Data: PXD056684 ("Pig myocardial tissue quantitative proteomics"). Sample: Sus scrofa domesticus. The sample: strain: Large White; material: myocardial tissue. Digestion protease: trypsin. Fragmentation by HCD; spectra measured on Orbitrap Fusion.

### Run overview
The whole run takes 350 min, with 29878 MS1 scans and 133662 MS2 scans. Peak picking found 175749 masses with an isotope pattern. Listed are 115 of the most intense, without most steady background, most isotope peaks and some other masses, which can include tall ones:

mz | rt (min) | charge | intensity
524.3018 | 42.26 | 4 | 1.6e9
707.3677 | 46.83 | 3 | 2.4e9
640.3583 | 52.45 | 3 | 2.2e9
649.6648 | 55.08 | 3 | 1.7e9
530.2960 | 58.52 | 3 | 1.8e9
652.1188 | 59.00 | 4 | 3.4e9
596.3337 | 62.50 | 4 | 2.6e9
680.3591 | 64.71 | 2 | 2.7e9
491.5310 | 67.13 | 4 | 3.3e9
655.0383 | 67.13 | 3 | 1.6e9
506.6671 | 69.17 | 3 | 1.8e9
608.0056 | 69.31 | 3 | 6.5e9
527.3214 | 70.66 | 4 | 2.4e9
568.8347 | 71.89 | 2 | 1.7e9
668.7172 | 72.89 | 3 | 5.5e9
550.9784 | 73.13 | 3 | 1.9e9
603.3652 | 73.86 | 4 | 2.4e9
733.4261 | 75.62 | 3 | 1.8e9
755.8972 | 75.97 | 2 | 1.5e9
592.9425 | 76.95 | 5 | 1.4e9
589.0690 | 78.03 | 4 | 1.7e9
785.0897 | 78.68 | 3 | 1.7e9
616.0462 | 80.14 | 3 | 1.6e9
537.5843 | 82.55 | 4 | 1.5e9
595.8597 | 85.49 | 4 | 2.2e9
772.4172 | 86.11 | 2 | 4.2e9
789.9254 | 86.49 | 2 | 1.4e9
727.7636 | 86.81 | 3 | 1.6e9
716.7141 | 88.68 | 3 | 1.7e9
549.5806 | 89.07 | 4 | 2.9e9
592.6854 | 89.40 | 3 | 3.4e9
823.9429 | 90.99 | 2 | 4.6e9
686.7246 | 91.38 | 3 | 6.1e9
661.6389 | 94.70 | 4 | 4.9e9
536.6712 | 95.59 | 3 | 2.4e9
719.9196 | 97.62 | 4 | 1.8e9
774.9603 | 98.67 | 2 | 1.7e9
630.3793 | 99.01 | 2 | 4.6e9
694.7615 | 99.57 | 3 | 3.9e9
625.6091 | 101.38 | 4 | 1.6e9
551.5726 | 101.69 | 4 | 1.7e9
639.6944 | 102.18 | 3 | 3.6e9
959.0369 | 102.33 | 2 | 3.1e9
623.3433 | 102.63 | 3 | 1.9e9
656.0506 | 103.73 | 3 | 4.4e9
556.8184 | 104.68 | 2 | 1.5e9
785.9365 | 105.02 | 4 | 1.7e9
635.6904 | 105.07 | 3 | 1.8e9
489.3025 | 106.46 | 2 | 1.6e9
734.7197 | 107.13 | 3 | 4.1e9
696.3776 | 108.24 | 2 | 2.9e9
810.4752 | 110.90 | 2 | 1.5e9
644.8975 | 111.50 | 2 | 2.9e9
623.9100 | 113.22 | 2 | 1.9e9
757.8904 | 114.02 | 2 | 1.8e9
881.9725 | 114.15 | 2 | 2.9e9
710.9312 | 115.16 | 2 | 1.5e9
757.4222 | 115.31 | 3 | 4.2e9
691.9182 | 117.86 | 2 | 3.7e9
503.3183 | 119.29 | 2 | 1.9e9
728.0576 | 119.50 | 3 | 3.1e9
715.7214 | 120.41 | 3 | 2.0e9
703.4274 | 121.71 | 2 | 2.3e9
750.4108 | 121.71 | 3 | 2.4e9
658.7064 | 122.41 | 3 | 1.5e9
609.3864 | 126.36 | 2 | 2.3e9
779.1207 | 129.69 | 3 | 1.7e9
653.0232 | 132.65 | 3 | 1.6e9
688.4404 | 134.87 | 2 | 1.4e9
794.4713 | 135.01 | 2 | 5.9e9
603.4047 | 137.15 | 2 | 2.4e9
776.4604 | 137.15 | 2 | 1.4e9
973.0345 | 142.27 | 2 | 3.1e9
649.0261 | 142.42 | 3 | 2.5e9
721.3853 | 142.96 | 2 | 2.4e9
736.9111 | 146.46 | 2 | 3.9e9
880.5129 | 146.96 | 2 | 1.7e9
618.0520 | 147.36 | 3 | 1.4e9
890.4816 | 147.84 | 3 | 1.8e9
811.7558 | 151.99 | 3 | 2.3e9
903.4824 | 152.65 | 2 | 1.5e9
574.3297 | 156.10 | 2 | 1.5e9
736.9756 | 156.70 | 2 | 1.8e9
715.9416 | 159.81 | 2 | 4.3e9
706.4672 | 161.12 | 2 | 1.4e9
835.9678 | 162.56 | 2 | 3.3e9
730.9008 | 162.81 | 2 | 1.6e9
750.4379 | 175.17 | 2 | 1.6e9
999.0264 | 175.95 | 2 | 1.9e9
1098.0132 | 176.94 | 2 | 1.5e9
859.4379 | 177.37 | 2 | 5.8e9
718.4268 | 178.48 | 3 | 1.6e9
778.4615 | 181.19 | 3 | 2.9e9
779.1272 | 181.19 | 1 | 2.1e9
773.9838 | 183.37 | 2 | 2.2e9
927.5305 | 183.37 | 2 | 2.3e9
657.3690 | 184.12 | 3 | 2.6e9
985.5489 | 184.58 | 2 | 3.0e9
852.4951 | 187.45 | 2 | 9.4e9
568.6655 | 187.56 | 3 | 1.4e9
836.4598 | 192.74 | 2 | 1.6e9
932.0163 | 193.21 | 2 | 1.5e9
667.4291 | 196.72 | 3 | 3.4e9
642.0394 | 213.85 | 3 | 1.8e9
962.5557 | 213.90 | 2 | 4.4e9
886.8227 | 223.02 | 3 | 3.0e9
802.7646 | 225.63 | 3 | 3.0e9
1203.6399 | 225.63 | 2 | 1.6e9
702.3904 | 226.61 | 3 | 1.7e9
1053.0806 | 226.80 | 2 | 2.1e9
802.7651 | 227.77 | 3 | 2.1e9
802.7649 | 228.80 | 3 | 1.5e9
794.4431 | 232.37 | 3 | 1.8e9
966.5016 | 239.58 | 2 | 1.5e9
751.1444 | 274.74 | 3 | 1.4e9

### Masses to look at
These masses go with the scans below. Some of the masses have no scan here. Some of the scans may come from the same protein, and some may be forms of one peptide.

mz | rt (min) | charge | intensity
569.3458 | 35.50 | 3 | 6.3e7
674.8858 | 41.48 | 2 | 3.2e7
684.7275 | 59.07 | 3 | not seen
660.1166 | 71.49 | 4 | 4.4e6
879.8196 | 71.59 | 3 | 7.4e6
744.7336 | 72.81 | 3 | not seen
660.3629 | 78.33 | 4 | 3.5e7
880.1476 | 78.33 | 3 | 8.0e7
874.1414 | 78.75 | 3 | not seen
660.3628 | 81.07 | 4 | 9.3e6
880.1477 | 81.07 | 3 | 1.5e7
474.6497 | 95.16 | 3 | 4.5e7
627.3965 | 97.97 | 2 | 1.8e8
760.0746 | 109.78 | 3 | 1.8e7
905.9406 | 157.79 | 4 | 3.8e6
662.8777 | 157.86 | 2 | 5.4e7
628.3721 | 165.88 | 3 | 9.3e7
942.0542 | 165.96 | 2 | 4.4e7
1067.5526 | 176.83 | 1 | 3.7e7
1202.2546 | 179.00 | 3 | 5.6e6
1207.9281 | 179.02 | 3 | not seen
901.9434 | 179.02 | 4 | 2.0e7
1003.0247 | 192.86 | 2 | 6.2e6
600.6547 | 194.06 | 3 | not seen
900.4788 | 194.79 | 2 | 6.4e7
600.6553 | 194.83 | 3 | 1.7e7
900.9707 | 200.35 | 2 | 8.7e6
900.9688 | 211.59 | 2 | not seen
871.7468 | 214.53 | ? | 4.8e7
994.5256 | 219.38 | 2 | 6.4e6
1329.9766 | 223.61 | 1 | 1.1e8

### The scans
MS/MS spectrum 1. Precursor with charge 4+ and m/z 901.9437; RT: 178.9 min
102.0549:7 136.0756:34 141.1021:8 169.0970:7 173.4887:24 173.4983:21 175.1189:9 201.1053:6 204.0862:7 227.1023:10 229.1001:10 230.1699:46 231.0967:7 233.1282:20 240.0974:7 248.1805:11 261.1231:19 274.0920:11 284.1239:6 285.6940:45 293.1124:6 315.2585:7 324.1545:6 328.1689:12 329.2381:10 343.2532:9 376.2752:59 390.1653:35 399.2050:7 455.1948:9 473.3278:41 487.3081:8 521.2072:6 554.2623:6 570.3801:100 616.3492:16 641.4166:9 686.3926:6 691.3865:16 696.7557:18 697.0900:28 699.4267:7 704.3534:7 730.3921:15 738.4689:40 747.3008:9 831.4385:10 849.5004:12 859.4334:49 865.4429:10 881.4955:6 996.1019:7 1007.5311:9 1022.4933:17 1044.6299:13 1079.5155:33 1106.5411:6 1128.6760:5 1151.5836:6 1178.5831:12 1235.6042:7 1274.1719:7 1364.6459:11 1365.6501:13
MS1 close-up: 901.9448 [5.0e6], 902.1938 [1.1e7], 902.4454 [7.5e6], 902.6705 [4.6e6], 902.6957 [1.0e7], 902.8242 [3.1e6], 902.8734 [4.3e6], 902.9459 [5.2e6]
Candidate: [TMT6plex]-VSAENEYGVGEPYEMPEPMVATEQPAPPK[TMT6plex] (prob. 0.99)
Source protein: Titin (A0A8D1CN76)
Peak annotations: 376.2752 (y1); 473.3278 (y2); 570.3801 (y3); 285.6940 (y3(2+)); 641.4166 (y4); 738.4689 (y5); 329.2381 (b1); 487.3081 (b3); 616.3492 (b4); 730.3921 (b5); 859.4334 (b6); 1022.4933 (b7); 1079.5155 (b8); 1178.5831 (b9); 1235.6042 (b10); 1364.6459 (b11); 849.5004 (y6-17); 831.4385 (a6); 141.1021 (internal PA-28); 169.0970 (internal PA); 201.1053 (internal MP-28); 227.1023 (internal EP); 229.1001 (internal MP); 231.0967 (internal TE); 233.1282 (internal PY-28); 261.1231 (internal PY); 284.1239 (internal GEP); 293.1124 (internal EY); 324.1545 (internal PEP); 328.1689 (internal PMV); 390.1653 (internal EPY); 399.2050 (internal PMVA); 455.1948 (internal MPEP); 521.2072 (internal PYEM); 554.2623 (internal PEPMV); 747.3008 (internal PYEMPE); 102.0549 (imm(E)); 136.0756 (imm(Y)); 230.1699 (intact tag); 1365.6501 (b11 M+1)

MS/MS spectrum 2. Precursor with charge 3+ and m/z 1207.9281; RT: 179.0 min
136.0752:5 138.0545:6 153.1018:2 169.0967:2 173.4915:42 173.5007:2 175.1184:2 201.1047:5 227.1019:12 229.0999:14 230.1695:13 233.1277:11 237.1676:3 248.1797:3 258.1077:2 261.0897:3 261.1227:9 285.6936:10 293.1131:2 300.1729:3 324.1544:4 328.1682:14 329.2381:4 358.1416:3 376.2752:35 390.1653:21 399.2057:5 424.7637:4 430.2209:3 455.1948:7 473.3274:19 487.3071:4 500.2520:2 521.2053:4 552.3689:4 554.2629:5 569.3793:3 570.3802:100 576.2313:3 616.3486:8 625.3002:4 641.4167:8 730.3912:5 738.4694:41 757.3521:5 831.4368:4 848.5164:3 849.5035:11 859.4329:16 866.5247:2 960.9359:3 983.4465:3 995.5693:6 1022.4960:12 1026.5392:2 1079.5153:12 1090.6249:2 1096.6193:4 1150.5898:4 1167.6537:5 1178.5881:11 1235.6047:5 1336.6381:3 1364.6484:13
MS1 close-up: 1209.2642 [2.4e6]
Candidate: [TMT6plex]-VSAENEYGVGEPYEMPEPM[Oxidation]VATEQPAPPK[TMT6plex] at M+1 (prob. 0.45); or [TMT6plex]-VSAENEYGVGEPYEM[Oxidation]PEPMVATEQPAPPK[TMT6plex] at M+1 (prob. 0.35); or [TMT6plex]-VSAENEYGVGEP[Oxidation]YEMPEPMVATEQPAPPK[TMT6plex] at M+1 (prob. 0.05); or [TMT6plex]-VSAENEYGVGEPYEMP[Oxidation]EPMVATEQPAPPK[TMT6plex] at M+1 (prob. 0.05)
Positional isomers that this scan does not fully resolve.
Source protein: Titin (A0A8D1CN76)
Peak annotations for the first candidate: 376.2752 (y1); 473.3274 (y2); 237.1676 (y2(2+)); 570.3802 (y3); 285.6936 (y3(2+)); 641.4167 (y4); 738.4694 (y5); 866.5247 (y6); 995.5693 (y7); 1096.6193 (y8); 1167.6537 (y9); 329.2381 (b1); 487.3071 (b3); 616.3486 (b4); 730.3912 (b5); 859.4329 (b6); 1022.4960 (b7); 1079.5153 (b8); 1178.5881 (b9); 1235.6047 (b10); 1364.6484 (b11); 552.3689 (y3-18); 849.5035 (y6-17); 831.4368 (a6); 1150.5898 (a9); 169.0967 (internal PA); 201.1047 (internal MP-28); 227.1019 (internal EP); 229.0999 (internal MP); 233.1277 (internal PY-28); 258.1077 (internal EQ); 261.0897 (internal EM); 261.1227 (internal PY); 293.1131 (internal EY); 324.1544 (internal PEP); 358.1416 (internal EMP); 390.1653 (internal EPY); 455.1948 (internal MPEP); 521.2053 (internal PYEM); 136.0752 (imm(Y)); 230.1695 (intact tag)

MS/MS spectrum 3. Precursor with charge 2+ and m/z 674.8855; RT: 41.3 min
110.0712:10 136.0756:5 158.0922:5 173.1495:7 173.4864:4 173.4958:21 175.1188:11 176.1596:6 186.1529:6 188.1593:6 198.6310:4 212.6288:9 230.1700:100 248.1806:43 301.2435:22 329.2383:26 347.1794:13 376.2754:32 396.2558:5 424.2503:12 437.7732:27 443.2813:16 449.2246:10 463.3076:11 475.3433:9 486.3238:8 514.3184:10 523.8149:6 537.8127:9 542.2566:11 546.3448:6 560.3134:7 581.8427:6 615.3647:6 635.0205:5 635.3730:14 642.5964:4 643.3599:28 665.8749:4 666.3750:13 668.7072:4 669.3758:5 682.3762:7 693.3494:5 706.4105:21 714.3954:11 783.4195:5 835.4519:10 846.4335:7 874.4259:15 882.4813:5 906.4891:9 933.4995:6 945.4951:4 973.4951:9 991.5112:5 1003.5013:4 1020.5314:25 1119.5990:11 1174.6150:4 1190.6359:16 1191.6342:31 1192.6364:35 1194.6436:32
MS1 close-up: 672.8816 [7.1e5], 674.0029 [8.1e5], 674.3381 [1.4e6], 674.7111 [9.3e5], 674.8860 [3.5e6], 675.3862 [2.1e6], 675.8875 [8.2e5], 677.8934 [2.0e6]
Candidate: [TMT6plex]-VNAEAC[Carbamidomethyl]VK[TMT6plex] (prob. 0.99)
Source protein: Titin (A0A8D1CN76)
Peak annotations: 376.2754 (y1); 475.3433 (y2); 635.3730 (y3); 706.4105 (y4); 835.4519 (y5); 906.4891 (y6); 1020.5314 (y7); 329.2383 (b1); 443.2813 (b2); 514.3184 (b3); 643.3599 (b4); 714.3954 (b5); 874.4259 (b6); 973.4951 (b7); 1003.5013 (y7-17); 301.2435 (a1); 486.3238 (a3); 615.3647 (a4); 846.4335 (a6); 945.4951 (a7); 665.8749 (parent-18(2+)); 666.3750 (parent-17(2+)); 230.1700 (intact tag)

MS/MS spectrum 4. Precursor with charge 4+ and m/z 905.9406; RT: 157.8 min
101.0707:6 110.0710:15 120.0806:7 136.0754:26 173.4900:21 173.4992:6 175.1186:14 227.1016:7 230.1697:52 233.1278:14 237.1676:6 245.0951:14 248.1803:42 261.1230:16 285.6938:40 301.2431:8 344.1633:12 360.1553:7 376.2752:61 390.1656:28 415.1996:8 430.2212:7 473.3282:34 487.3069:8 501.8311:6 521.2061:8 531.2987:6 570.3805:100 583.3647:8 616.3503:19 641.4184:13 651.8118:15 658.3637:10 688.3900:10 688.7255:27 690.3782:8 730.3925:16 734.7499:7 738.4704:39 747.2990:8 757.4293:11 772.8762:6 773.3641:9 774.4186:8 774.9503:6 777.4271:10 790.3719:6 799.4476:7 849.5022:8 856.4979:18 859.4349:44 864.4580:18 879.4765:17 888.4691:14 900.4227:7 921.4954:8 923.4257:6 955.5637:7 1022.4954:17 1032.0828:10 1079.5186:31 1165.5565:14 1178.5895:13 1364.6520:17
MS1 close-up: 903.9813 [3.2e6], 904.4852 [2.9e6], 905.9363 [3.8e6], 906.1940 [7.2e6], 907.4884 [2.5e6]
Against scan 1, this peptide measures about 15.99 Da heavier. Shared peaks include scan 1's b9, b11, y1, y2, y3, y3(2+), y4 and y5.
Candidate: [TMT6plex]-VSAENEYGVGEPYEMPEPM[Oxidation]VATEQPAPPK[TMT6plex] (prob. 0.55); or [TMT6plex]-VSAENEYGVGEPYEM[Oxidation]PEPMVATEQPAPPK[TMT6plex] (prob. 0.35)
Positional isomers that this scan does not fully resolve.
Source protein: Titin (A0A8D1CN76)
Peak annotations for the first candidate: 376.2752 (y1); 473.3282 (y2); 237.1676 (y2(2+)); 570.3805 (y3); 285.6938 (y3(2+)); 641.4184 (y4); 738.4704 (y5); 487.3069 (b3); 616.3503 (b4); 730.3925 (b5); 859.4349 (b6); 1022.4954 (b7); 1079.5186 (b8); 1178.5895 (b9); 1364.6520 (b11); 849.5022 (y6-17); 301.2431 (a1); 227.1016 (internal EP); 233.1278 (internal PY-28); 245.0951 (internal PM[Oxidation]); 261.1230 (internal PY); 344.1633 (internal PM[Oxidation]V); 390.1656 (internal EPY); 415.1996 (internal PM[Oxidation]VA); 521.2061 (internal PYEM); 747.2990 (internal PYEMPE); 101.0707 (imm(Q)); 136.0754 (imm(Y)); 230.1697 (intact tag)

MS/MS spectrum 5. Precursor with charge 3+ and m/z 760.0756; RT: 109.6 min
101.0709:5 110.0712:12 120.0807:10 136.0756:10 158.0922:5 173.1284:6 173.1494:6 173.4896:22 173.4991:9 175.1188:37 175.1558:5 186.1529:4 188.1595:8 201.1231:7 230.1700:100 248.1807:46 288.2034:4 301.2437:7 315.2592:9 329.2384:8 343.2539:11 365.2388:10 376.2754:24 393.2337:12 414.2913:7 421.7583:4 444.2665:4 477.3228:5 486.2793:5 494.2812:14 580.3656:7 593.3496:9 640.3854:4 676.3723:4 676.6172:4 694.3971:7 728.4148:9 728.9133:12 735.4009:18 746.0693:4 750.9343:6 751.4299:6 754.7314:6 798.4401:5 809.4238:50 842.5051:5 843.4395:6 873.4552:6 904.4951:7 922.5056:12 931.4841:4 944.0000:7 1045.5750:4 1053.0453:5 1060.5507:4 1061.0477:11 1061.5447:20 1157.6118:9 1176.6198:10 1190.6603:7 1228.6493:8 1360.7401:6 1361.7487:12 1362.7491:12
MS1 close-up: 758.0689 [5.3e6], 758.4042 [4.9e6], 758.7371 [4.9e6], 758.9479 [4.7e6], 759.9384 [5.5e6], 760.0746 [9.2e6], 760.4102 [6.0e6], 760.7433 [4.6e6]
Candidate: [TMT6plex]-YTVTDLQAGEEYK[TMT6plex]FR (prob. 0.99)
Source protein: Titin (A0A8D1CN76)
Peak annotations: 175.1188 (y1); 842.5051 (y4); 421.7583 (y4(2+)); 486.2793 (y5(2+)); 1157.6118 (y7); 1228.6493 (y8); 735.4009 (y10(2+)); 843.4395 (y12(2+)); 393.2337 (b1); 494.2812 (b2); 593.3496 (b3); 694.3971 (b4); 809.4238 (b5); 922.5056 (b6); 158.0922 (y1-17); 904.4951 (b6-18); 365.2388 (a1); 101.0709 (imm(Q)); 120.0807 (imm(F)); 136.0756 (imm(Y)); 230.1700 (intact tag)

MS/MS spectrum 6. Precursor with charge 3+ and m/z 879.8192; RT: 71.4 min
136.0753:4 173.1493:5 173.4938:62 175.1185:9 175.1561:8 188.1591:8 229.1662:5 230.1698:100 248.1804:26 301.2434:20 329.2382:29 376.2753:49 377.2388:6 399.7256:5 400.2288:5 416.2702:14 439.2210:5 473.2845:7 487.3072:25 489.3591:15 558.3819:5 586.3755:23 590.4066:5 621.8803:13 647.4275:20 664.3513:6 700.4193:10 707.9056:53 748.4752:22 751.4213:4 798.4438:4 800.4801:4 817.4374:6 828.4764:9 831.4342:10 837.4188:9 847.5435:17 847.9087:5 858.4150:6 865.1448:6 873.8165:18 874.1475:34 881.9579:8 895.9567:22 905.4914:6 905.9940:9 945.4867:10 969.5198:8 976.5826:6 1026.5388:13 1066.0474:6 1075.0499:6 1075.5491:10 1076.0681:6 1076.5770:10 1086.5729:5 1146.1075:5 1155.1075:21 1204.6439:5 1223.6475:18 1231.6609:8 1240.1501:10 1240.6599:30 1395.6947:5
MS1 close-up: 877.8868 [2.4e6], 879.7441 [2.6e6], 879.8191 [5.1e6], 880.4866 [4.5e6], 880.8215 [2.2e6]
Candidate: [TMT6plex]-VSAVNGAGK[TMT6plex]GDSC[Carbamidomethyl]EVTGTIK[TMT6plex] (prob. 0.99)
Source protein: Titin (A0A8D1CN76)
Peak annotations: 376.2753 (y1); 489.3591 (y2); 590.4066 (y3); 647.4275 (y4); 748.4752 (y5); 847.5435 (y6); 976.5826 (y7); 1223.6475 (y9); 1395.6947 (y11); 905.4914 (y13(2+)); 969.5198 (y15(2+)); 1026.5388 (y16(2+)); 1076.0681 (y17(2+)); 1155.1075 (y19(2+)); 329.2382 (b1); 416.2702 (b2); 487.3072 (b3); 586.3755 (b4); 700.4193 (b5); 828.4764 (b7); 621.8803 (b9(2+)); 707.9056 (b11(2+)); 751.4213 (b12(2+)); 831.4342 (b13(2+)); 895.9567 (b14(2+)); 945.4867 (b15(2+)); 1075.0499 (b18(2+)); 1146.1075 (y19-18(2+)); 1066.0474 (b18-18(2+)); 301.2434 (a1); 558.3819 (a4); 800.4801 (a7); 873.8165 (parent-18(3+)); 874.1475 (parent-17(3+)); 230.1698 (intact tag); 905.9940 (y13(2+) M+1); 1075.5491 (b18(2+) M+1); 1076.5770 (y17(2+) M+1)

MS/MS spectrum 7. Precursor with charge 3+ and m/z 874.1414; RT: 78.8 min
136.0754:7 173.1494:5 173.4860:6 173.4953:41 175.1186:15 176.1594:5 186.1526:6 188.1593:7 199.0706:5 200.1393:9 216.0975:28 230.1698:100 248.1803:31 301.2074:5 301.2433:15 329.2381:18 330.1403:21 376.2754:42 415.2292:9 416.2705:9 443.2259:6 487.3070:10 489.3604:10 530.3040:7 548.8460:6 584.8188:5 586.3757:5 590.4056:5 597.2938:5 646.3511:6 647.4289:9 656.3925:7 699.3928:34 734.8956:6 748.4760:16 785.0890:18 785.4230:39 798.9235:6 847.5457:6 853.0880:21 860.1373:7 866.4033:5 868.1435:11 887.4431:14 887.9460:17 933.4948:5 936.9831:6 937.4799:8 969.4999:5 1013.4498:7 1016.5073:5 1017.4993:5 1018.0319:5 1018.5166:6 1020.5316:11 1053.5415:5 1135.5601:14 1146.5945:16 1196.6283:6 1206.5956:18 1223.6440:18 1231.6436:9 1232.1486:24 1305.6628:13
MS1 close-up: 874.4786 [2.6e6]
Against scan 6, this peptide measures about 17.03 Da lighter. Recurring here: scan 6's b4, y1, y2, y3, y4, y5, y6 and y9. Shifted by that mass, divided by the ion's charge: scan 6's b11(2+) to 699.3928, b14(2+) to 887.4431, b15(2+) to 936.9831, y16(2+) to 1018.0319, y19(2+) to 1146.5945.
Candidate: [TMT6plex]-VSAVN[Ammonia-loss]GAGK[TMT6plex]GDSC[Carbamidomethyl]EVTGTIK[TMT6plex] (prob. 0.65)
Source protein: Titin (A0A8D1CN76), if the peptide is right
Peak annotations: 376.2754 (y1); 489.3604 (y2); 590.4056 (y3); 647.4289 (y4); 748.4760 (y5); 847.5457 (y6); 1223.6440 (y9); 1018.0319 (y16(2+)); 1146.5945 (y19(2+)); 329.2381 (b1); 416.2705 (b2); 487.3070 (b3); 586.3757 (b4); 699.3928 (b11(2+)); 887.4431 (b14(2+)); 936.9831 (b15(2+)); 301.2433 (a1); 868.1435 (parent-18(3+)); 230.1698 (intact tag); 887.9460 (b14(2+) M+1); 937.4799 (b15(2+) M+1)

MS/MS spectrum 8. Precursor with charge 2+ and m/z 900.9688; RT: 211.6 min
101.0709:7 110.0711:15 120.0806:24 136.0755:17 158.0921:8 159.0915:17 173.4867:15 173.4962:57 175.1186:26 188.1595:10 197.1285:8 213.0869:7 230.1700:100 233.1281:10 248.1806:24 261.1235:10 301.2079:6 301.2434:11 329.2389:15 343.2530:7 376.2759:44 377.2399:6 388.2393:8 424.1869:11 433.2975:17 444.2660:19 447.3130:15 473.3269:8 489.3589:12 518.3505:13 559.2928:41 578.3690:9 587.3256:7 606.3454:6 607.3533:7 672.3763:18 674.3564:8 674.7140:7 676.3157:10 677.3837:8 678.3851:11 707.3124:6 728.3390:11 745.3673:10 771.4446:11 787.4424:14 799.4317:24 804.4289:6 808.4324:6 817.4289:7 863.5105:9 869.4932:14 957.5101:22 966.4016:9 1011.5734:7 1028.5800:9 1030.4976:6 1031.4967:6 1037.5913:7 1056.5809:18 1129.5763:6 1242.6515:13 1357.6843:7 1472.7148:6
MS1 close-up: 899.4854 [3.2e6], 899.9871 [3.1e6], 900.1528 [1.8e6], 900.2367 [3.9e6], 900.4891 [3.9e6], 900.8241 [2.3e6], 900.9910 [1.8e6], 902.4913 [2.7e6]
Candidate: [TMT6plex]-VN[Deamidated]DLVEGVPYYFR (prob. 0.99)
Source protein: Titin (A0A8D1CN76)
Peak annotations: 175.1186 (y1); 745.3673 (y5); 1030.4976 (y8); 1129.5763 (y9); 1242.6515 (y10); 1357.6843 (y11); 1472.7148 (y12); 329.2389 (b1); 444.2660 (b2); 559.2928 (b3); 672.3763 (b4); 771.4446 (b5); 957.5101 (b7); 1056.5809 (b8); 158.0921 (y1-17); 728.3390 (y5-17); 301.2434 (a1); 1028.5800 (a8); 424.1869 (internal PYY); 120.0806 (imm(F)); 136.0755 (imm(Y)); 230.1700 (intact tag); 1031.4967 (y8 M+1)

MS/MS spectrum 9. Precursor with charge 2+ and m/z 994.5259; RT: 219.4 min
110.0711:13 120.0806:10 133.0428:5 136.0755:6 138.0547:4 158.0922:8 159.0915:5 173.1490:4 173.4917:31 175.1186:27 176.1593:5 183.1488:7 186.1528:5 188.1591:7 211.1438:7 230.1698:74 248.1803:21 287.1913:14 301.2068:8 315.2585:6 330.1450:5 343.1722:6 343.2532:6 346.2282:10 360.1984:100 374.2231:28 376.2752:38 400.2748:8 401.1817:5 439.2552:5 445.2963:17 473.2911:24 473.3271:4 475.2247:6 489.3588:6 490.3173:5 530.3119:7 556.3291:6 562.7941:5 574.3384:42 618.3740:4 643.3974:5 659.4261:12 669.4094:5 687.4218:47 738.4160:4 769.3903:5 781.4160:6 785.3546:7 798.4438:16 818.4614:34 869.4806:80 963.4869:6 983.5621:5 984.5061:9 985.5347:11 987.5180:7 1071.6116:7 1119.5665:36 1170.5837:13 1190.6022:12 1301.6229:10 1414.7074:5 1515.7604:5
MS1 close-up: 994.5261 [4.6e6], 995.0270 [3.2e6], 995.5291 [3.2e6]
Candidate: [TMT6plex]-GSVTLMWDAPLLDGGAR (prob. 0.99)
Source protein: Titin (A0A8D1CN76)
Peak annotations: 175.1186 (y1); 360.1984 (y4); 475.2247 (y5); 798.4438 (y8); 869.4806 (y9); 984.5061 (y10); 1170.5837 (y11); 1301.6229 (y12); 1414.7074 (y13); 1515.7604 (y14); 287.1913 (b1); 374.2231 (b2); 473.2911 (b3); 574.3384 (b4); 687.4218 (b5); 818.4614 (b6); 1119.5665 (b8); 1190.6022 (b9); 158.0922 (y1-17); 343.1722 (y4-17); 781.4160 (y8-17); 556.3291 (b4-18); 669.4094 (b5-18); 346.2282 (a2); 445.2963 (a3); 659.4261 (a5); 183.1488 (internal PL-28); 211.1438 (internal PL); 439.2552 (internal PLLD); 159.0915 (imm(W)); 230.1698 (intact tag)

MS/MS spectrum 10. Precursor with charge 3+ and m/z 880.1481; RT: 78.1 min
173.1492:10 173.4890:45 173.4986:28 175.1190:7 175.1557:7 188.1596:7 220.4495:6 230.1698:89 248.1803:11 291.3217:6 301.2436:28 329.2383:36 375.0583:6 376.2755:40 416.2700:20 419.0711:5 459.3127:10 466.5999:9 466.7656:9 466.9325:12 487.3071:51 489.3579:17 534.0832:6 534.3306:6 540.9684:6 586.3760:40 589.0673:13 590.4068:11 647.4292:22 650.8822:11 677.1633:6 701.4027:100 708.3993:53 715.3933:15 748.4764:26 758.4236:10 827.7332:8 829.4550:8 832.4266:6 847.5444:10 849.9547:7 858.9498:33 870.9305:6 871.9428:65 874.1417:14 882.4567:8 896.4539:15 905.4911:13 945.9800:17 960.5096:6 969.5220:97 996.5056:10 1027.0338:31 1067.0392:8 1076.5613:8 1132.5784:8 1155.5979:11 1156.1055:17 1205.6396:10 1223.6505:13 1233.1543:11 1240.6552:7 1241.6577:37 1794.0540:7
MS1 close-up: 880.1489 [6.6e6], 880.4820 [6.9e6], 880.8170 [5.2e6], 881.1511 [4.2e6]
Compared with scan 6, this peptide measures about 0.99 Da heavier. Recurring here: scan 6's y2, y3, y4, y5, y6, y9, y13(2+) and y15(2+). Shifted by that mass, divided by the ion's charge: that scan's b5 to 701.4027, b7 to 829.4550, b11(2+) to 708.3993, b14(2+) to 896.4539, b15(2+) to 945.9800.
Candidate: [TMT6plex]-VSAVN[Deamidated]GAGK[TMT6plex]GDSC[Carbamidomethyl]EVTGTIK[TMT6plex] (prob. 0.99)
Source protein: Titin (A0A8D1CN76)
Peak annotations: 376.2755 (y1); 489.3579 (y2); 590.4068 (y3); 647.4292 (y4); 748.4764 (y5); 847.5444 (y6); 1223.6505 (y9); 905.4911 (y13(2+)); 969.5220 (y15(2+)); 1027.0338 (y16(2+)); 1076.5613 (y17(2+)); 1155.5979 (y19(2+)); 329.2383 (b1); 416.2700 (b2); 487.3071 (b3); 586.3760 (b4); 701.4027 (b5); 758.4236 (b6); 829.4550 (b7); 650.8822 (b10(2+)); 708.3993 (b11(2+)); 896.4539 (b14(2+)); 945.9800 (b15(2+)); 996.5056 (b16(2+)); 1205.6396 (y9-18); 960.5096 (y15-18(2+)); 301.2436 (a1); 459.3127 (a3); 874.1417 (parent-18(3+)); 230.1698 (intact tag); 1156.1055 (y19(2+) M+1)

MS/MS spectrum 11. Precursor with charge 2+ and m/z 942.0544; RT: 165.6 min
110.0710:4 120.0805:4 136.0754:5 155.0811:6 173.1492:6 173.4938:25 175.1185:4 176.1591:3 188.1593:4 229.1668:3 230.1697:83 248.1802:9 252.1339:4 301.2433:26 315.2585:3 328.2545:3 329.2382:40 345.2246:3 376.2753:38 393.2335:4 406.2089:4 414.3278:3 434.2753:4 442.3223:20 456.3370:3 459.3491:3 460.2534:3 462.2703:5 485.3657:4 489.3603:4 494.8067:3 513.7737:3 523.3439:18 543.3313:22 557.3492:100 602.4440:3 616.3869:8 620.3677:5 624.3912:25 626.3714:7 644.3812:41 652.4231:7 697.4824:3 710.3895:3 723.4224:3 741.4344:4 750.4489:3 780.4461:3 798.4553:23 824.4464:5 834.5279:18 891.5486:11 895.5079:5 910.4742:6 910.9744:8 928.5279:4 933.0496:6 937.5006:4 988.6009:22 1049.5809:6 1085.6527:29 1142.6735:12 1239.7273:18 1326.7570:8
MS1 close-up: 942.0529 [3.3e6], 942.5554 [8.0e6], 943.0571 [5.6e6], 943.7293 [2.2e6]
Candidate: [TMT6plex]-VLDSPGPPGPITFK[TMT6plex] (prob. 0.99)
Source protein: Titin (A0A8D1CN76)
Peak annotations: 376.2753 (y1); 523.3439 (y2); 624.3912 (y3); 834.5279 (y5); 891.5486 (y6); 988.6009 (y7); 494.8067 (y7(2+)); 1085.6527 (y8); 543.3313 (y8(2+)); 1142.6735 (y9); 1239.7273 (y10); 620.3677 (y10(2+)); 1326.7570 (y11); 329.2382 (b1); 442.3223 (b2); 557.3492 (b3); 644.3812 (b4); 741.4344 (b5); 798.4553 (b6); 895.5079 (b7); 1049.5809 (b9); 626.3714 (b4-18); 723.4224 (b5-18); 780.4461 (b6-18); 301.2433 (a1); 414.3278 (a2); 616.3869 (a4); 933.0496 (parent-18(2+)); 155.0811 (internal PG); 252.1339 (internal PGP); 406.2089 (internal PGPPG); 462.2703 (internal PPGPI); 120.0805 (imm(F)); 230.1697 (intact tag)

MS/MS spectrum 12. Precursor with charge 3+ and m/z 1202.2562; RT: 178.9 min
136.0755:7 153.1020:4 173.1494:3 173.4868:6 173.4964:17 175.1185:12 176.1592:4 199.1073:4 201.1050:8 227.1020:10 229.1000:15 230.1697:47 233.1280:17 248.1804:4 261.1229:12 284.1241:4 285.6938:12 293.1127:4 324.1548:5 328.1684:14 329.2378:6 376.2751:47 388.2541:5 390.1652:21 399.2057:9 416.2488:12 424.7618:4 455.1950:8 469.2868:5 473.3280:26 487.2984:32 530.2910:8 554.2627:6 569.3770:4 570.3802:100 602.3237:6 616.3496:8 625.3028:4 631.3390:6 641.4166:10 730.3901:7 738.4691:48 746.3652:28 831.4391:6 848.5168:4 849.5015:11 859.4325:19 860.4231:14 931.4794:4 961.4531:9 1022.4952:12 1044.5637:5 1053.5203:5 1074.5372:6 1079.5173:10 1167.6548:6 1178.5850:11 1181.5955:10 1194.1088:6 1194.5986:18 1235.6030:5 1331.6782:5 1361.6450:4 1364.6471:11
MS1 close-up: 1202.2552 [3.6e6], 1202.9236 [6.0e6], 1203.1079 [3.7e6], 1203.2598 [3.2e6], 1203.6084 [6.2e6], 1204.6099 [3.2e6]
Same neutral mass as scan 1, in a different charge state and at about the same time. Shared peaks include that scan's b10, b11, y1, y2, y3, y3(2+), y4 and y5.
Candidate: [TMT6plex]-VSAENEYGVGEPYEMPEPMVATEQPAPPK[TMT6plex] (prob. 0.99)
Source protein: Titin (A0A8D1CN76)
Peak annotations: 376.2751 (y1); 473.3280 (y2); 570.3802 (y3); 285.6938 (y3(2+)); 641.4166 (y4); 738.4691 (y5); 1167.6548 (y9); 329.2378 (b1); 616.3496 (b4); 730.3901 (b5); 859.4325 (b6); 1022.4952 (b7); 1079.5173 (b8); 1178.5850 (b9); 1235.6030 (b10); 1364.6471 (b11); 849.5015 (y6-17); 831.4391 (a6); 199.1073 (internal EP-28); 201.1050 (internal MP-28); 227.1020 (internal EP); 229.1000 (internal MP); 233.1280 (internal PY-28); 261.1229 (internal PY); 284.1241 (internal GEP); 293.1127 (internal EY); 324.1548 (internal PEP); 328.1684 (internal PMV); 390.1652 (internal EPY); 399.2057 (internal PMVA); 455.1950 (internal MPEP); 554.2627 (internal PEPMV); 625.3028 (internal PEPMVA); 136.0755 (imm(Y)); 230.1697 (intact tag)
Probable second peptide in the scan: [TMT6plex]-WNTDNTLGTEITVEDQLAR/2 at m/z 1203.11, with 175.1185 (y1); 487.2984 (y4); 530.2910 (b2); 602.3237 (y5); 631.3390 (b3); 746.3652 (b4); 931.4794 (y8); 961.4531 (b6); 1044.5637 (y9); 1074.5372 (b7); 1331.6782 (y12); 1361.6450 (b10)

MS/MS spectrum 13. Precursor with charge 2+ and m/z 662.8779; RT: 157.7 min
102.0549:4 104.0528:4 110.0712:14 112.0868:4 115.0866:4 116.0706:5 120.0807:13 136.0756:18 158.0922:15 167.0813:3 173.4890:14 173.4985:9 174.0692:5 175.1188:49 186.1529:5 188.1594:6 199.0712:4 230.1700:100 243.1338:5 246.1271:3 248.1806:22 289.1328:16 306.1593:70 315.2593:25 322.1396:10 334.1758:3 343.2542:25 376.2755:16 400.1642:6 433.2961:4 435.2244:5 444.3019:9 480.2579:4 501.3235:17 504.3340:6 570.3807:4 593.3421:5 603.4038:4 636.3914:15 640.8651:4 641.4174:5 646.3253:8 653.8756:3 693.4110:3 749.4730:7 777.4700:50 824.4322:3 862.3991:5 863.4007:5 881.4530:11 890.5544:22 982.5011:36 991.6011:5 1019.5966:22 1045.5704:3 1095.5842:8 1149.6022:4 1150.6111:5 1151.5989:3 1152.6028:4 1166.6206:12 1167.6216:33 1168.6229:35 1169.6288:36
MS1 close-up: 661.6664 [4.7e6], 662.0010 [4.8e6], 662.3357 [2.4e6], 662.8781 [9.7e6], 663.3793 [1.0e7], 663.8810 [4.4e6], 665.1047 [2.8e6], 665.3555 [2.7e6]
Candidate: [TMT6plex]-ITGYLLEMR (prob. 0.99)
Source protein: Titin (A0A8D1CN76)
Peak annotations: 175.1188 (y1); 306.1593 (y2); 824.4322 (y6); 881.4530 (y7); 982.5011 (y8); 343.2542 (b1); 444.3019 (b2); 501.3235 (b3); 777.4700 (b5); 890.5544 (b6); 1019.5966 (b7); 158.0922 (y1-17); 289.1328 (y2-17); 315.2593 (a1); 749.4730 (a5); 991.6011 (a7); 653.8756 (parent-18(2+)); 243.1338 (internal LE); 322.1396 (internal TGY); 334.1758 (internal GYL); 435.2244 (internal TGYL); 102.0549 (imm(E)); 104.0528 (imm(M)); 112.0868 (imm(R-17)); 136.0756 (imm(Y)); 230.1700 (intact tag)
Probable second peptide in the scan: [TMT6plex]-ETADTDTAEQVIASFR/3 at m/z 661.67, with 480.2579 (y4); 593.3421 (y5); 646.3253 (b4); 862.3991 (b6)

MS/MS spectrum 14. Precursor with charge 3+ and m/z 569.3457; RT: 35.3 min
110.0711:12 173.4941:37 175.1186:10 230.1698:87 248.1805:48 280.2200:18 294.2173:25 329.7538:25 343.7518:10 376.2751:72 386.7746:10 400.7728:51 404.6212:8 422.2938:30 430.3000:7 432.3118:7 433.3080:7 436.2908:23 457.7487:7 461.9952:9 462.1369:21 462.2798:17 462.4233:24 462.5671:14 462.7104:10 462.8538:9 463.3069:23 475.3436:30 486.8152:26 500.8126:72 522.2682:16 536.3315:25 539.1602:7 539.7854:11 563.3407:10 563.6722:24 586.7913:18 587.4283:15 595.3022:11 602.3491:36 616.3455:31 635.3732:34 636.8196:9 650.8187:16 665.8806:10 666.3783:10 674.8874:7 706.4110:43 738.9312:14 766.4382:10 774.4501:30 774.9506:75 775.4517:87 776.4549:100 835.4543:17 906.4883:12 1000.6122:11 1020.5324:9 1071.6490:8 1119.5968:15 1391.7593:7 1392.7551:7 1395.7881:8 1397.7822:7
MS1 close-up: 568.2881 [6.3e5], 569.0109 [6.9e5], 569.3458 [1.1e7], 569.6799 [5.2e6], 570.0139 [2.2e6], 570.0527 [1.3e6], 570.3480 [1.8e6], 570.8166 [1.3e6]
Against scan 3, the neutral mass is about 357.26 Da heavier. Recurring here: that scan's y1, y2, y3, y4, y5, y6 and y7. Moved by the same mass: scan 3's b4 to 1000.6122 (b5 here), b5 to 1071.6490 (b6 here).
Candidate: [TMT6plex]-K[TMT6plex]VNAEAC[Carbamidomethyl]VK[TMT6plex] (prob. 0.99)
Source protein: Titin (A0A8D1CN76)
Peak annotations: 376.2751 (y1); 475.3436 (y2); 635.3732 (y3); 706.4110 (y4); 835.4543 (y5); 906.4883 (y6); 1020.5324 (y7); 1119.5968 (y8); 587.4283 (b1); 294.2173 (b1(2+)); 343.7518 (b2(2+)); 400.7728 (b3(2+)); 436.2908 (b4(2+)); 1000.6122 (b5); 500.8126 (b5(2+)); 1071.6490 (b6); 536.3315 (b6(2+)); 616.3455 (b7(2+)); 665.8806 (b8(2+)); 563.3407 (parent-18(3+)); 563.6722 (parent-17(3+)); 230.1698 (intact tag); 666.3783 (b8(2+) M+1)

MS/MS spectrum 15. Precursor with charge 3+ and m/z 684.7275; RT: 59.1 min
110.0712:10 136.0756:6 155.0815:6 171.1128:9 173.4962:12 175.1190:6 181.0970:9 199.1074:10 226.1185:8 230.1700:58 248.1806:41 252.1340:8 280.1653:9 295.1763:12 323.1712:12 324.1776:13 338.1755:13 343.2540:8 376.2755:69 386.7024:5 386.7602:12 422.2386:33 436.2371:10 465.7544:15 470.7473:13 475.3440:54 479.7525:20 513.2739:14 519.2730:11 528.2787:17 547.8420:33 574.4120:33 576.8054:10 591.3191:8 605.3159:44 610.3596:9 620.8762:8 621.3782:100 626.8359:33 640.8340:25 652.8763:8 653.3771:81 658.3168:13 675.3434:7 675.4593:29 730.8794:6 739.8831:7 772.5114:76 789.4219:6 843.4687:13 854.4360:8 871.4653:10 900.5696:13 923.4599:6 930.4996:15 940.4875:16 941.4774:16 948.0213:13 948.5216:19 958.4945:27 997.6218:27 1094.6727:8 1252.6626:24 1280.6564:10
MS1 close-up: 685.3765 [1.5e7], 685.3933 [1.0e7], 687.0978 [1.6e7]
Candidate: [TMT6plex]-C[Carbamidomethyl]REPVSPPGAPTVVK[TMT6plex] (prob. 0.99)
Source protein: Titin (A0A8D1CN76)
Peak annotations: 376.2755 (y1); 475.3440 (y2); 574.4120 (y3); 675.4593 (y4); 772.5114 (y5); 386.7602 (y5(2+)); 900.5696 (y7); 997.6218 (y8); 1094.6727 (y9); 547.8420 (y9(2+)); 675.3434 (b3); 338.1755 (b3(2+)); 386.7024 (b4(2+)); 871.4653 (b5); 436.2371 (b5(2+)); 958.4945 (b6); 479.7525 (b6(2+)); 528.2787 (b7(2+)); 576.8054 (b8(2+)); 605.3159 (b9(2+)); 1280.6564 (b10); 640.8340 (b10(2+)); 739.8831 (b12(2+)); 789.4219 (b13(2+)); 658.3168 (b3-17); 854.4360 (b5-17); 940.4875 (b6-18); 941.4774 (b6-17); 470.7473 (b6-18(2+)); 519.2730 (b7-18(2+)); 730.8794 (b12-18(2+)); 843.4687 (a5); 930.4996 (a6); 1252.6626 (a10); 155.0815 (internal PG); 171.1128 (internal PT-28); 181.0970 (internal PT-18); 199.1074 (internal PT); 226.1185 (internal PGA); 252.1340 (internal PPG); 323.1712 (internal PPGA); 230.1700 (intact tag)

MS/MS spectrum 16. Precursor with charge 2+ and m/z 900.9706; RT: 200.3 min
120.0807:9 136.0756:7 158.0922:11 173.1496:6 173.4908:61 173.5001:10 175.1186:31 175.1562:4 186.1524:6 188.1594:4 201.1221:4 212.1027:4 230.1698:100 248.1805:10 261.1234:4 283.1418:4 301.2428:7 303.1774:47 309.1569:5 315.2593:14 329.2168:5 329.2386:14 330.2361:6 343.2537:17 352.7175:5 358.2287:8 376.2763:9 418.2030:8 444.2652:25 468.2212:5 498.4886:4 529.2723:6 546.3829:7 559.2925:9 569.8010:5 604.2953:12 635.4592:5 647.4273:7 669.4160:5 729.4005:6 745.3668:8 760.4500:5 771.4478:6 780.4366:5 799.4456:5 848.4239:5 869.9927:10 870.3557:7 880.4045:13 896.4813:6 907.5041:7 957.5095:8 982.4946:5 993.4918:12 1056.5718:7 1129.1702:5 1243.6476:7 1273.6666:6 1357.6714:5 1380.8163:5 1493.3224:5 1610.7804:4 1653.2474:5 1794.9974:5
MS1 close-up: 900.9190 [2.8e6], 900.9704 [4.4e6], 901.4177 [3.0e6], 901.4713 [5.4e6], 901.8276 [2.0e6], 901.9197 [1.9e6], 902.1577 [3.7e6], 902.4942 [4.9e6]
The same precursor as scan 8, but 11 min earlier. The peaks in common include that scan's b2, b3, b5, b7, b8, y1, y5 and y11.
Candidate: [TMT6plex]-VN[Deamidated]DLVEGVPYYFR (prob. 0.99)
Source protein: Titin (A0A8D1CN76)
Peak annotations: 175.1186 (y1); 745.3668 (y5); 1357.6714 (y11); 329.2386 (b1); 444.2652 (b2); 559.2925 (b3); 771.4478 (b5); 957.5095 (b7); 1056.5718 (b8); 158.0922 (y1-17); 468.2212 (y3-17); 301.2428 (a1); 120.0807 (imm(F)); 136.0756 (imm(Y)); 230.1698 (intact tag)

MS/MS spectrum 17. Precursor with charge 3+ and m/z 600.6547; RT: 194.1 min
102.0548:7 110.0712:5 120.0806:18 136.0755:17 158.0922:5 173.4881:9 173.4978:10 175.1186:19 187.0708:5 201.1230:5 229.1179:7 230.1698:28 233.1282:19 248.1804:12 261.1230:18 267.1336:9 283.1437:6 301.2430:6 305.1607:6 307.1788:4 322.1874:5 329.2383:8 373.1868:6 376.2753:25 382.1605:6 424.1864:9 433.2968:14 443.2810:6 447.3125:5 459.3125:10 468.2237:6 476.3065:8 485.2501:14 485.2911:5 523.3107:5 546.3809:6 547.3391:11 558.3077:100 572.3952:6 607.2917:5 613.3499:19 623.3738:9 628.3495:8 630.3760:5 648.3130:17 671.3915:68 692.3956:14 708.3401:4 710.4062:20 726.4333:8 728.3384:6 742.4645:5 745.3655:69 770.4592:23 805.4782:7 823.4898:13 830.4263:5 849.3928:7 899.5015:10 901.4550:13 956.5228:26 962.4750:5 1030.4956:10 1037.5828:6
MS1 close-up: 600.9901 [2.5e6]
Against scan 8, this peptide measures about 0.98 Da lighter. Recurring here: scan 8's b1, y1, y5 and y8. Shifted by that mass: scan 8's b2 to 443.2810, b3 to 558.3077, b4 to 671.3915, b5 to 770.4592, b7 to 956.5228.
Candidate: [TMT6plex]-VNDLVEGVPYYFR (prob. 0.99)
Source protein: Titin (A0A8D1CN76)
Peak annotations: 175.1186 (y1); 322.1874 (y2); 485.2501 (y3); 648.3130 (y4); 745.3655 (y5); 373.1868 (y5(2+)); 901.4550 (y7); 1030.4956 (y8); 329.2383 (b1); 443.2810 (b2); 558.3077 (b3); 671.3915 (b4); 770.4592 (b5); 899.5015 (b6); 956.5228 (b7); 158.0922 (y1-17); 305.1607 (y2-17); 468.2237 (y3-17); 728.3384 (y5-17); 1037.5828 (b8-18); 301.2430 (a1); 742.4645 (a5); 187.0708 (internal EG); 201.1230 (internal DL-28); 229.1179 (internal DL); 233.1282 (internal PY-28); 261.1230 (internal PY); 424.1864 (internal PYY); 102.0548 (imm(E)); 120.0806 (imm(F)); 136.0755 (imm(Y)); 230.1698 (intact tag)

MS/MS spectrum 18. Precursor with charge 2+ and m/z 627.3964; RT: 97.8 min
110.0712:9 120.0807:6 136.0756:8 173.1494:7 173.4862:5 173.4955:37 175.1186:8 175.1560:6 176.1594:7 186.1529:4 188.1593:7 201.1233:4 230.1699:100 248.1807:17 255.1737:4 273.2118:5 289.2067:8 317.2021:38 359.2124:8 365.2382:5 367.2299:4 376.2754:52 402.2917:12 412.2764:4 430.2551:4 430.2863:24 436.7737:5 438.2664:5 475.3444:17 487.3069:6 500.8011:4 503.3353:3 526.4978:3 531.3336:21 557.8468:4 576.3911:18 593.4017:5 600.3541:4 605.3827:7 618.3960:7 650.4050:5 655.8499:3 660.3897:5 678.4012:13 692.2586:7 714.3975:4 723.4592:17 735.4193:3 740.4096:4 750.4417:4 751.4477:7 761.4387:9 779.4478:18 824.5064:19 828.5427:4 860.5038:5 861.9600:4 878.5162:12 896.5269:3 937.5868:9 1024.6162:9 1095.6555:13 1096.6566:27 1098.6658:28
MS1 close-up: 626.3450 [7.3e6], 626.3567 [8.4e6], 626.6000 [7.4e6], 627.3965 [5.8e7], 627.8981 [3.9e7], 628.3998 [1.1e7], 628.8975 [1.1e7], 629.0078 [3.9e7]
Candidate: [TMT6plex]-SITFTVK[TMT6plex] (prob. 0.99)
Source protein: Titin (A0A8D1CN76)
Peak annotations: 376.2754 (y1); 475.3444 (y2); 576.3911 (y3); 723.4592 (y4); 824.5064 (y5); 937.5868 (y6); 317.2021 (b1); 430.2863 (b2); 531.3336 (b3); 678.4012 (b4); 779.4478 (b5); 878.5162 (b6); 412.2764 (b2-18); 660.3897 (b4-18); 761.4387 (b5-18); 860.5038 (b6-18); 289.2067 (a1); 402.2917 (a2); 503.3353 (a3); 650.4050 (a4); 618.3960 (parent-18(2+)); 201.1233 (internal TV); 120.0807 (imm(F)); 230.1699 (intact tag)

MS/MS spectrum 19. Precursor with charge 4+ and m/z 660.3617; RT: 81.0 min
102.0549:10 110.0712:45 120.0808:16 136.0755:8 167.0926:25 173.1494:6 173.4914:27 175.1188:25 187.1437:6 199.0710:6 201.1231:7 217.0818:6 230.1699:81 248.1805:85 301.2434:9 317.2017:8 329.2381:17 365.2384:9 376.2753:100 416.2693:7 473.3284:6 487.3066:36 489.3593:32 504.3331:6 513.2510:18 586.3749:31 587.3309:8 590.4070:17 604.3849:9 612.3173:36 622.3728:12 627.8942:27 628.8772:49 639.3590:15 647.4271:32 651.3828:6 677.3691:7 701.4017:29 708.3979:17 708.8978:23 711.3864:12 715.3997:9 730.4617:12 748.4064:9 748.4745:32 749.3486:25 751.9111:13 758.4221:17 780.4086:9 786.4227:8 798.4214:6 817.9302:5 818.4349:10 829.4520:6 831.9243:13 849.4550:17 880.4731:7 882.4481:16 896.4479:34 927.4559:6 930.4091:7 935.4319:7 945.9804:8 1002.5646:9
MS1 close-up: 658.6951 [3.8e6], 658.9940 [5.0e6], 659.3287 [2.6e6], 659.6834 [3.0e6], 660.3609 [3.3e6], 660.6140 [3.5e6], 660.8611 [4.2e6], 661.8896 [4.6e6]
Same neutral mass as scan 10, in a different charge state, but 3 min later. Shared peaks include scan 10's b11(2+), b14(2+), b15(2+), y1, y2, y3, y4 and y5.
Candidate: [TMT6plex]-VSAVN[Deamidated]GAGK[TMT6plex]GDSC[Carbamidomethyl]EVTGTIK[TMT6plex] (prob. 0.99)
Source protein: Titin (A0A8D1CN76)
Peak annotations: 376.2753 (y1); 489.3593 (y2); 590.4070 (y3); 647.4271 (y4); 748.4745 (y5); 329.2381 (b1); 416.2693 (b2); 487.3066 (b3); 586.3749 (b4); 701.4017 (b5); 758.4221 (b6); 829.4520 (b7); 622.3728 (b9(2+)); 708.3979 (b11(2+)); 751.9111 (b12(2+)); 831.9243 (b13(2+)); 896.4479 (b14(2+)); 945.9804 (b15(2+)); 730.4617 (y5-18); 301.2434 (a1); 201.1231 (internal VT); 587.3309 (internal GK[TMT6plex]GD); 102.0549 (imm(E)); 230.1699 (intact tag); 708.8978 (b11(2+) M+1)

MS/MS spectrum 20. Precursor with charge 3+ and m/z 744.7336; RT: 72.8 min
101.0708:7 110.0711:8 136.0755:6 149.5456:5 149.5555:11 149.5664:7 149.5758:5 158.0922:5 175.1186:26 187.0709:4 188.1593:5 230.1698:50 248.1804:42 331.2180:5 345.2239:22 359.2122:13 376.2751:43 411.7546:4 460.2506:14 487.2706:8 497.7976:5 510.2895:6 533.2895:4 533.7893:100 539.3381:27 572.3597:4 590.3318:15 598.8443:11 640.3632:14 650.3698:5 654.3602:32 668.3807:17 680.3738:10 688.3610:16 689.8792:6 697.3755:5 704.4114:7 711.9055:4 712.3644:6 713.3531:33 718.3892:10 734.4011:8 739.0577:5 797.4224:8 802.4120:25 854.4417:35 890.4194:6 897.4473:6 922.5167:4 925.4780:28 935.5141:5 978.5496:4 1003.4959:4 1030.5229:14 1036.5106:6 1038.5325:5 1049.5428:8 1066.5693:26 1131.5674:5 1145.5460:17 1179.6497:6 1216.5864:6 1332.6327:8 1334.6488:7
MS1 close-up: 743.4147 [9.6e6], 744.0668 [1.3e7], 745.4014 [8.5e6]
Candidate: [TMT6plex]-TRYTVTDLQAGEEYK[TMT6plex] (prob. 0.99)
Source protein: Titin (A0A8D1CN76)
Peak annotations: 376.2751 (y1); 539.3381 (y2); 668.3807 (y3); 797.4224 (y4); 854.4417 (y5); 925.4780 (y6); 331.2180 (b1); 1066.5693 (b7); 533.7893 (b7(2+)); 1179.6497 (b8); 590.3318 (b8(2+)); 654.3602 (b9(2+)); 689.8792 (b10(2+)); 718.3892 (b11(2+)); 650.3698 (y3-18); 1036.5106 (y7-17); 734.4011 (b4-17); 1049.5428 (b7-17); 739.0577 (parent-17(3+)); 187.0709 (internal GE); 101.0708 (imm(Q)); 136.0755 (imm(Y)); 230.1698 (intact tag)
Probable second peptide in the scan: [TMT6plex]-EQISDIDDAVR/2 at m/z 745.39, with 175.1186 (y1); 345.2239 (y3); 460.2506 (y4); 487.2706 (b2); 688.3610 (y6); 802.4120 (b5); 890.4194 (y8); 1030.5229 (b7); 1131.5674 (y10); 1145.5460 (b8); 1216.5864 (b9)

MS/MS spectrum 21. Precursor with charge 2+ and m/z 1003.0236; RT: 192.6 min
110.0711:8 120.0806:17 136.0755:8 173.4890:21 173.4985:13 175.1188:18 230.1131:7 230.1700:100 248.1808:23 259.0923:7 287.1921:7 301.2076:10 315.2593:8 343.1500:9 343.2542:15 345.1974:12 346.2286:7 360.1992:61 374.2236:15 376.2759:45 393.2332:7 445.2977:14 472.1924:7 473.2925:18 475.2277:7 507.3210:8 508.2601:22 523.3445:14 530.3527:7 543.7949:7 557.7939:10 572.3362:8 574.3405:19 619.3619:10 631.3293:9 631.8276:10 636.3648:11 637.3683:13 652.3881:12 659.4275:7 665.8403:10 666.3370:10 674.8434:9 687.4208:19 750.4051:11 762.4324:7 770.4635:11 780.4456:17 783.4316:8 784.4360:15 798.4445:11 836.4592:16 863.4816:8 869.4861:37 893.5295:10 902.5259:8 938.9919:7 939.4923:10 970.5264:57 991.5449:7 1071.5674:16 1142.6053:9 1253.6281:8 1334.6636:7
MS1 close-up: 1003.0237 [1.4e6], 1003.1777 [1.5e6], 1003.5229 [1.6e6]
Candidate: [TMT6plex]-GSVTLM[Oxidation]WDAPLLDGGAR at M+1 (prob. 0.98)
Source protein: Titin (A0A8D1CN76)
Peak annotations: 175.1188 (y1); 360.1992 (y4); 475.2277 (y5); 798.4445 (y8); 869.4861 (y9); 287.1921 (b1); 374.2236 (b2); 473.2925 (b3); 574.3405 (b4); 687.4208 (b5); 1253.6281 (y12-64); 770.4635 (b6-64); 1071.5674 (b8-64); 1142.6053 (b9-64); 346.2286 (a2); 445.2977 (a3); 659.4275 (a5); 970.5264 (parent-64(2+)); 230.1700 (intact tag)

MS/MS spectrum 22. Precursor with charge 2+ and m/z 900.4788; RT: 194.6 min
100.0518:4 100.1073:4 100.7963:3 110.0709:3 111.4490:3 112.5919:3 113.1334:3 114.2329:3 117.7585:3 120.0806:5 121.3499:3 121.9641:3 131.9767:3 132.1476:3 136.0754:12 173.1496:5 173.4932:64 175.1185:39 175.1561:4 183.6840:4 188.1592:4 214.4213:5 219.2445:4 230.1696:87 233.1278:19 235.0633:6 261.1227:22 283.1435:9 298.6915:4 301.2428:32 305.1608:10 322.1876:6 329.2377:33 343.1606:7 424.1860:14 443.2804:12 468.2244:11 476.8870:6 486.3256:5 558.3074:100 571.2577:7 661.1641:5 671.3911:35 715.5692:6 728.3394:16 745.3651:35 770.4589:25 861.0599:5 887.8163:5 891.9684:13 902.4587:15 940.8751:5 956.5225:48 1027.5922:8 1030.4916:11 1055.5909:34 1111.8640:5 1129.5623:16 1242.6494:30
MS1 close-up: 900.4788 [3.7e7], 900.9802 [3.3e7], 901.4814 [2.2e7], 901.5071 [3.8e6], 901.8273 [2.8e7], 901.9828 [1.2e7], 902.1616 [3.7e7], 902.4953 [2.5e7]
The same neutral mass as scan 17, in a different charge state and at about the same time. The peaks in common include scan 17's b3, b4, b5, b7, y1, y2, y5 and y8.
Candidate: [TMT6plex]-VNDLVEGVPYYFR (prob. 0.99)
Source protein: Titin (A0A8D1CN76)
Peak annotations: 175.1185 (y1); 322.1876 (y2); 745.3651 (y5); 1030.4916 (y8); 1129.5623 (y9); 1242.6494 (y10); 329.2377 (b1); 443.2804 (b2); 558.3074 (b3); 671.3911 (b4); 770.4589 (b5); 956.5225 (b7); 1055.5909 (b8); 305.1608 (y2-17); 468.2244 (y3-17); 728.3394 (y5-17); 301.2428 (a1); 1027.5922 (a8); 891.9684 (parent-17(2+)); 233.1278 (internal PY-28); 261.1227 (internal PY); 343.1606 (internal NDL); 424.1860 (internal PYY); 571.2577 (internal PYYF); 120.0806 (imm(F)); 136.0754 (imm(Y)); 230.1696 (intact tag)

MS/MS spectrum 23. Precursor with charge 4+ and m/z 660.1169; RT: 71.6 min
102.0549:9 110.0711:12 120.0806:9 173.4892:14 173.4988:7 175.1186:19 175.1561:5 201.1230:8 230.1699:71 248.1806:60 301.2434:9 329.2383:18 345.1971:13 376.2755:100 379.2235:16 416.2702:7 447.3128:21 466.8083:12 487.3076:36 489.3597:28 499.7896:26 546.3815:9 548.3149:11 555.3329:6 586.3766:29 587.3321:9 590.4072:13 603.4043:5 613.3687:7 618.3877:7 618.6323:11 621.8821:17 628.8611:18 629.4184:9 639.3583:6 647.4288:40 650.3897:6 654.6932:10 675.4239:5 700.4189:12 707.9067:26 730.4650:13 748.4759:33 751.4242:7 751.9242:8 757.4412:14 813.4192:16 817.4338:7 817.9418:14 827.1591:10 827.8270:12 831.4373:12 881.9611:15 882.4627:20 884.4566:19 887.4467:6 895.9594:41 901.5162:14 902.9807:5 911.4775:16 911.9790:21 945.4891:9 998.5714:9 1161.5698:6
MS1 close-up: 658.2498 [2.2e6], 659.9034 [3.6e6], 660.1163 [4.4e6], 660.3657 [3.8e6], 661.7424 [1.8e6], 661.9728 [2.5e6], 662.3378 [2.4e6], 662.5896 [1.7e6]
Same neutral mass as scan 6, in a different charge state and at about the same time. The peaks in common include that scan's b13(2+), b14(2+), b15(2+), y1, y2, y3, y4 and y5.
Candidate: [TMT6plex]-VSAVNGAGK[TMT6plex]GDSC[Carbamidomethyl]EVTGTIK[TMT6plex] (prob. 0.99)
Source protein: Titin (A0A8D1CN76)
Peak annotations: 376.2755 (y1); 489.3597 (y2); 590.4072 (y3); 647.4288 (y4); 748.4759 (y5); 329.2383 (b1); 416.2702 (b2); 487.3076 (b3); 586.3766 (b4); 700.4189 (b5); 757.4412 (b6); 621.8821 (b9(2+)); 650.3897 (b10(2+)); 707.9067 (b11(2+)); 751.4242 (b12(2+)); 831.4373 (b13(2+)); 895.9594 (b14(2+)); 945.4891 (b15(2+)); 629.4184 (y4-18); 730.4650 (y5-18); 613.3687 (b9-17(2+)); 887.4467 (b14-17(2+)); 301.2434 (a1); 201.1230 (internal VT); 587.3321 (internal GK[TMT6plex]GD); 102.0549 (imm(E)); 230.1699 (intact tag); 751.9242 (b12(2+) M+1)

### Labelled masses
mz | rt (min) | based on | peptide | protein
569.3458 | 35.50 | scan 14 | [TMT6plex]-K[TMT6plex]VNAEAC[Carbamidomethyl]VK[TMT6plex] | Titin (A0A8D1CN76)
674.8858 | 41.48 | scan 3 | [TMT6plex]-VNAEAC[Carbamidomethyl]VK[TMT6plex] | Titin (A0A8D1CN76)
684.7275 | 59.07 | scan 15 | [TMT6plex]-C[Carbamidomethyl]REPVSPPGAPTVVK[TMT6plex] | Titin (A0A8D1CN76)
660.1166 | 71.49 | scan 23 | [TMT6plex]-VSAVNGAGK[TMT6plex]GDSC[Carbamidomethyl]EVTGTIK[TMT6plex] | Titin (A0A8D1CN76)
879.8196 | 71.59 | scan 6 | [TMT6plex]-VSAVNGAGK[TMT6plex]GDSC[Carbamidomethyl]EVTGTIK[TMT6plex] | Titin (A0A8D1CN76)
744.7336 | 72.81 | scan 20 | [TMT6plex]-TRYTVTDLQAGEEYK[TMT6plex] | Titin (A0A8D1CN76)
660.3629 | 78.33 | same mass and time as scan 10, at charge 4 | [TMT6plex]-VSAVN[Deamidated]GAGK[TMT6plex]GDSC[Carbamidomethyl]EVTGTIK[TMT6plex] | Titin (A0A8D1CN76)
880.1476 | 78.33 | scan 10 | [TMT6plex]-VSAVN[Deamidated]GAGK[TMT6plex]GDSC[Carbamidomethyl]EVTGTIK[TMT6plex] | Titin (A0A8D1CN76)
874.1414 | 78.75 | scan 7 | [TMT6plex]-VSAVN[Ammonia-loss]GAGK[TMT6plex]GDSC[Carbamidomethyl]EVTGTIK[TMT6plex] (uncertain) | Titin (A0A8D1CN76), if the peptide is right
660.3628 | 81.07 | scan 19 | [TMT6plex]-VSAVN[Deamidated]GAGK[TMT6plex]GDSC[Carbamidomethyl]EVTGTIK[TMT6plex] | Titin (A0A8D1CN76)
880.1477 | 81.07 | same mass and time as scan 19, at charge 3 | [TMT6plex]-VSAVN[Deamidated]GAGK[TMT6plex]GDSC[Carbamidomethyl]EVTGTIK[TMT6plex] | Titin (A0A8D1CN76)
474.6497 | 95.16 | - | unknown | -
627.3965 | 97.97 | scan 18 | [TMT6plex]-SITFTVK[TMT6plex] | Titin (A0A8D1CN76)
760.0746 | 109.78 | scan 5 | [TMT6plex]-YTVTDLQAGEEYK[TMT6plex]FR | Titin (A0A8D1CN76)
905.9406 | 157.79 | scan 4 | [TMT6plex]-VSAENEYGVGEPYEMPEPM[Oxidation]VATEQPAPPK[TMT6plex] (site uncertain) | Titin (A0A8D1CN76)
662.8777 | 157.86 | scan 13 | [TMT6plex]-ITGYLLEMR | Titin (A0A8D1CN76)
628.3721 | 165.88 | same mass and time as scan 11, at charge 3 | [TMT6plex]-VLDSPGPPGPITFK[TMT6plex] | Titin (A0A8D1CN76)
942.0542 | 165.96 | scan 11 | [TMT6plex]-VLDSPGPPGPITFK[TMT6plex] | Titin (A0A8D1CN76)
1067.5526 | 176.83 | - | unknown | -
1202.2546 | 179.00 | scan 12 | [TMT6plex]-VSAENEYGVGEPYEMPEPMVATEQPAPPK[TMT6plex] | Titin (A0A8D1CN76)
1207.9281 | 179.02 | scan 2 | [TMT6plex]-VSAENEYGVGEPYEMPEPM[Oxidation]VATEQPAPPK[TMT6plex] at M+1 (site uncertain) | Titin (A0A8D1CN76)
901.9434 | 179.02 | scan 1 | [TMT6plex]-VSAENEYGVGEPYEMPEPMVATEQPAPPK[TMT6plex] | Titin (A0A8D1CN76)
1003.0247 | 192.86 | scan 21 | [TMT6plex]-GSVTLM[Oxidation]WDAPLLDGGAR at M+1 | Titin (A0A8D1CN76)
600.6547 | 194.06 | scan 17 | [TMT6plex]-VNDLVEGVPYYFR | Titin (A0A8D1CN76)
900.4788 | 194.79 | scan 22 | [TMT6plex]-VNDLVEGVPYYFR | Titin (A0A8D1CN76)
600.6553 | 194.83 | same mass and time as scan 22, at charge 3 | [TMT6plex]-VNDLVEGVPYYFR | Titin (A0A8D1CN76)
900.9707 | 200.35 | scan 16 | [TMT6plex]-VN[Deamidated]DLVEGVPYYFR | Titin (A0A8D1CN76)
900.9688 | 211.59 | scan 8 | [TMT6plex]-VN[Deamidated]DLVEGVPYYFR | Titin (A0A8D1CN76)
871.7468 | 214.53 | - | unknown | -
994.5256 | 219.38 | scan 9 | [TMT6plex]-GSVTLMWDAPLLDGGAR | Titin (A0A8D1CN76)
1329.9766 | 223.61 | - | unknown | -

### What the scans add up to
- Scans 1, 2, 3, 4, 5, 6, 8, 9, 10, 11, 12, 13, 14, 15, 16, 17, 18, 19, 20, 21, 22 and 23: 12 peptides of Titin (A0A8D1CN76). These scans cover residues 21844-21858, 21899-21944, 22035-22055, 22060-22076, 22106-22147 and 22174-22182 of its 27023 residues. Scan 7 may belong here too.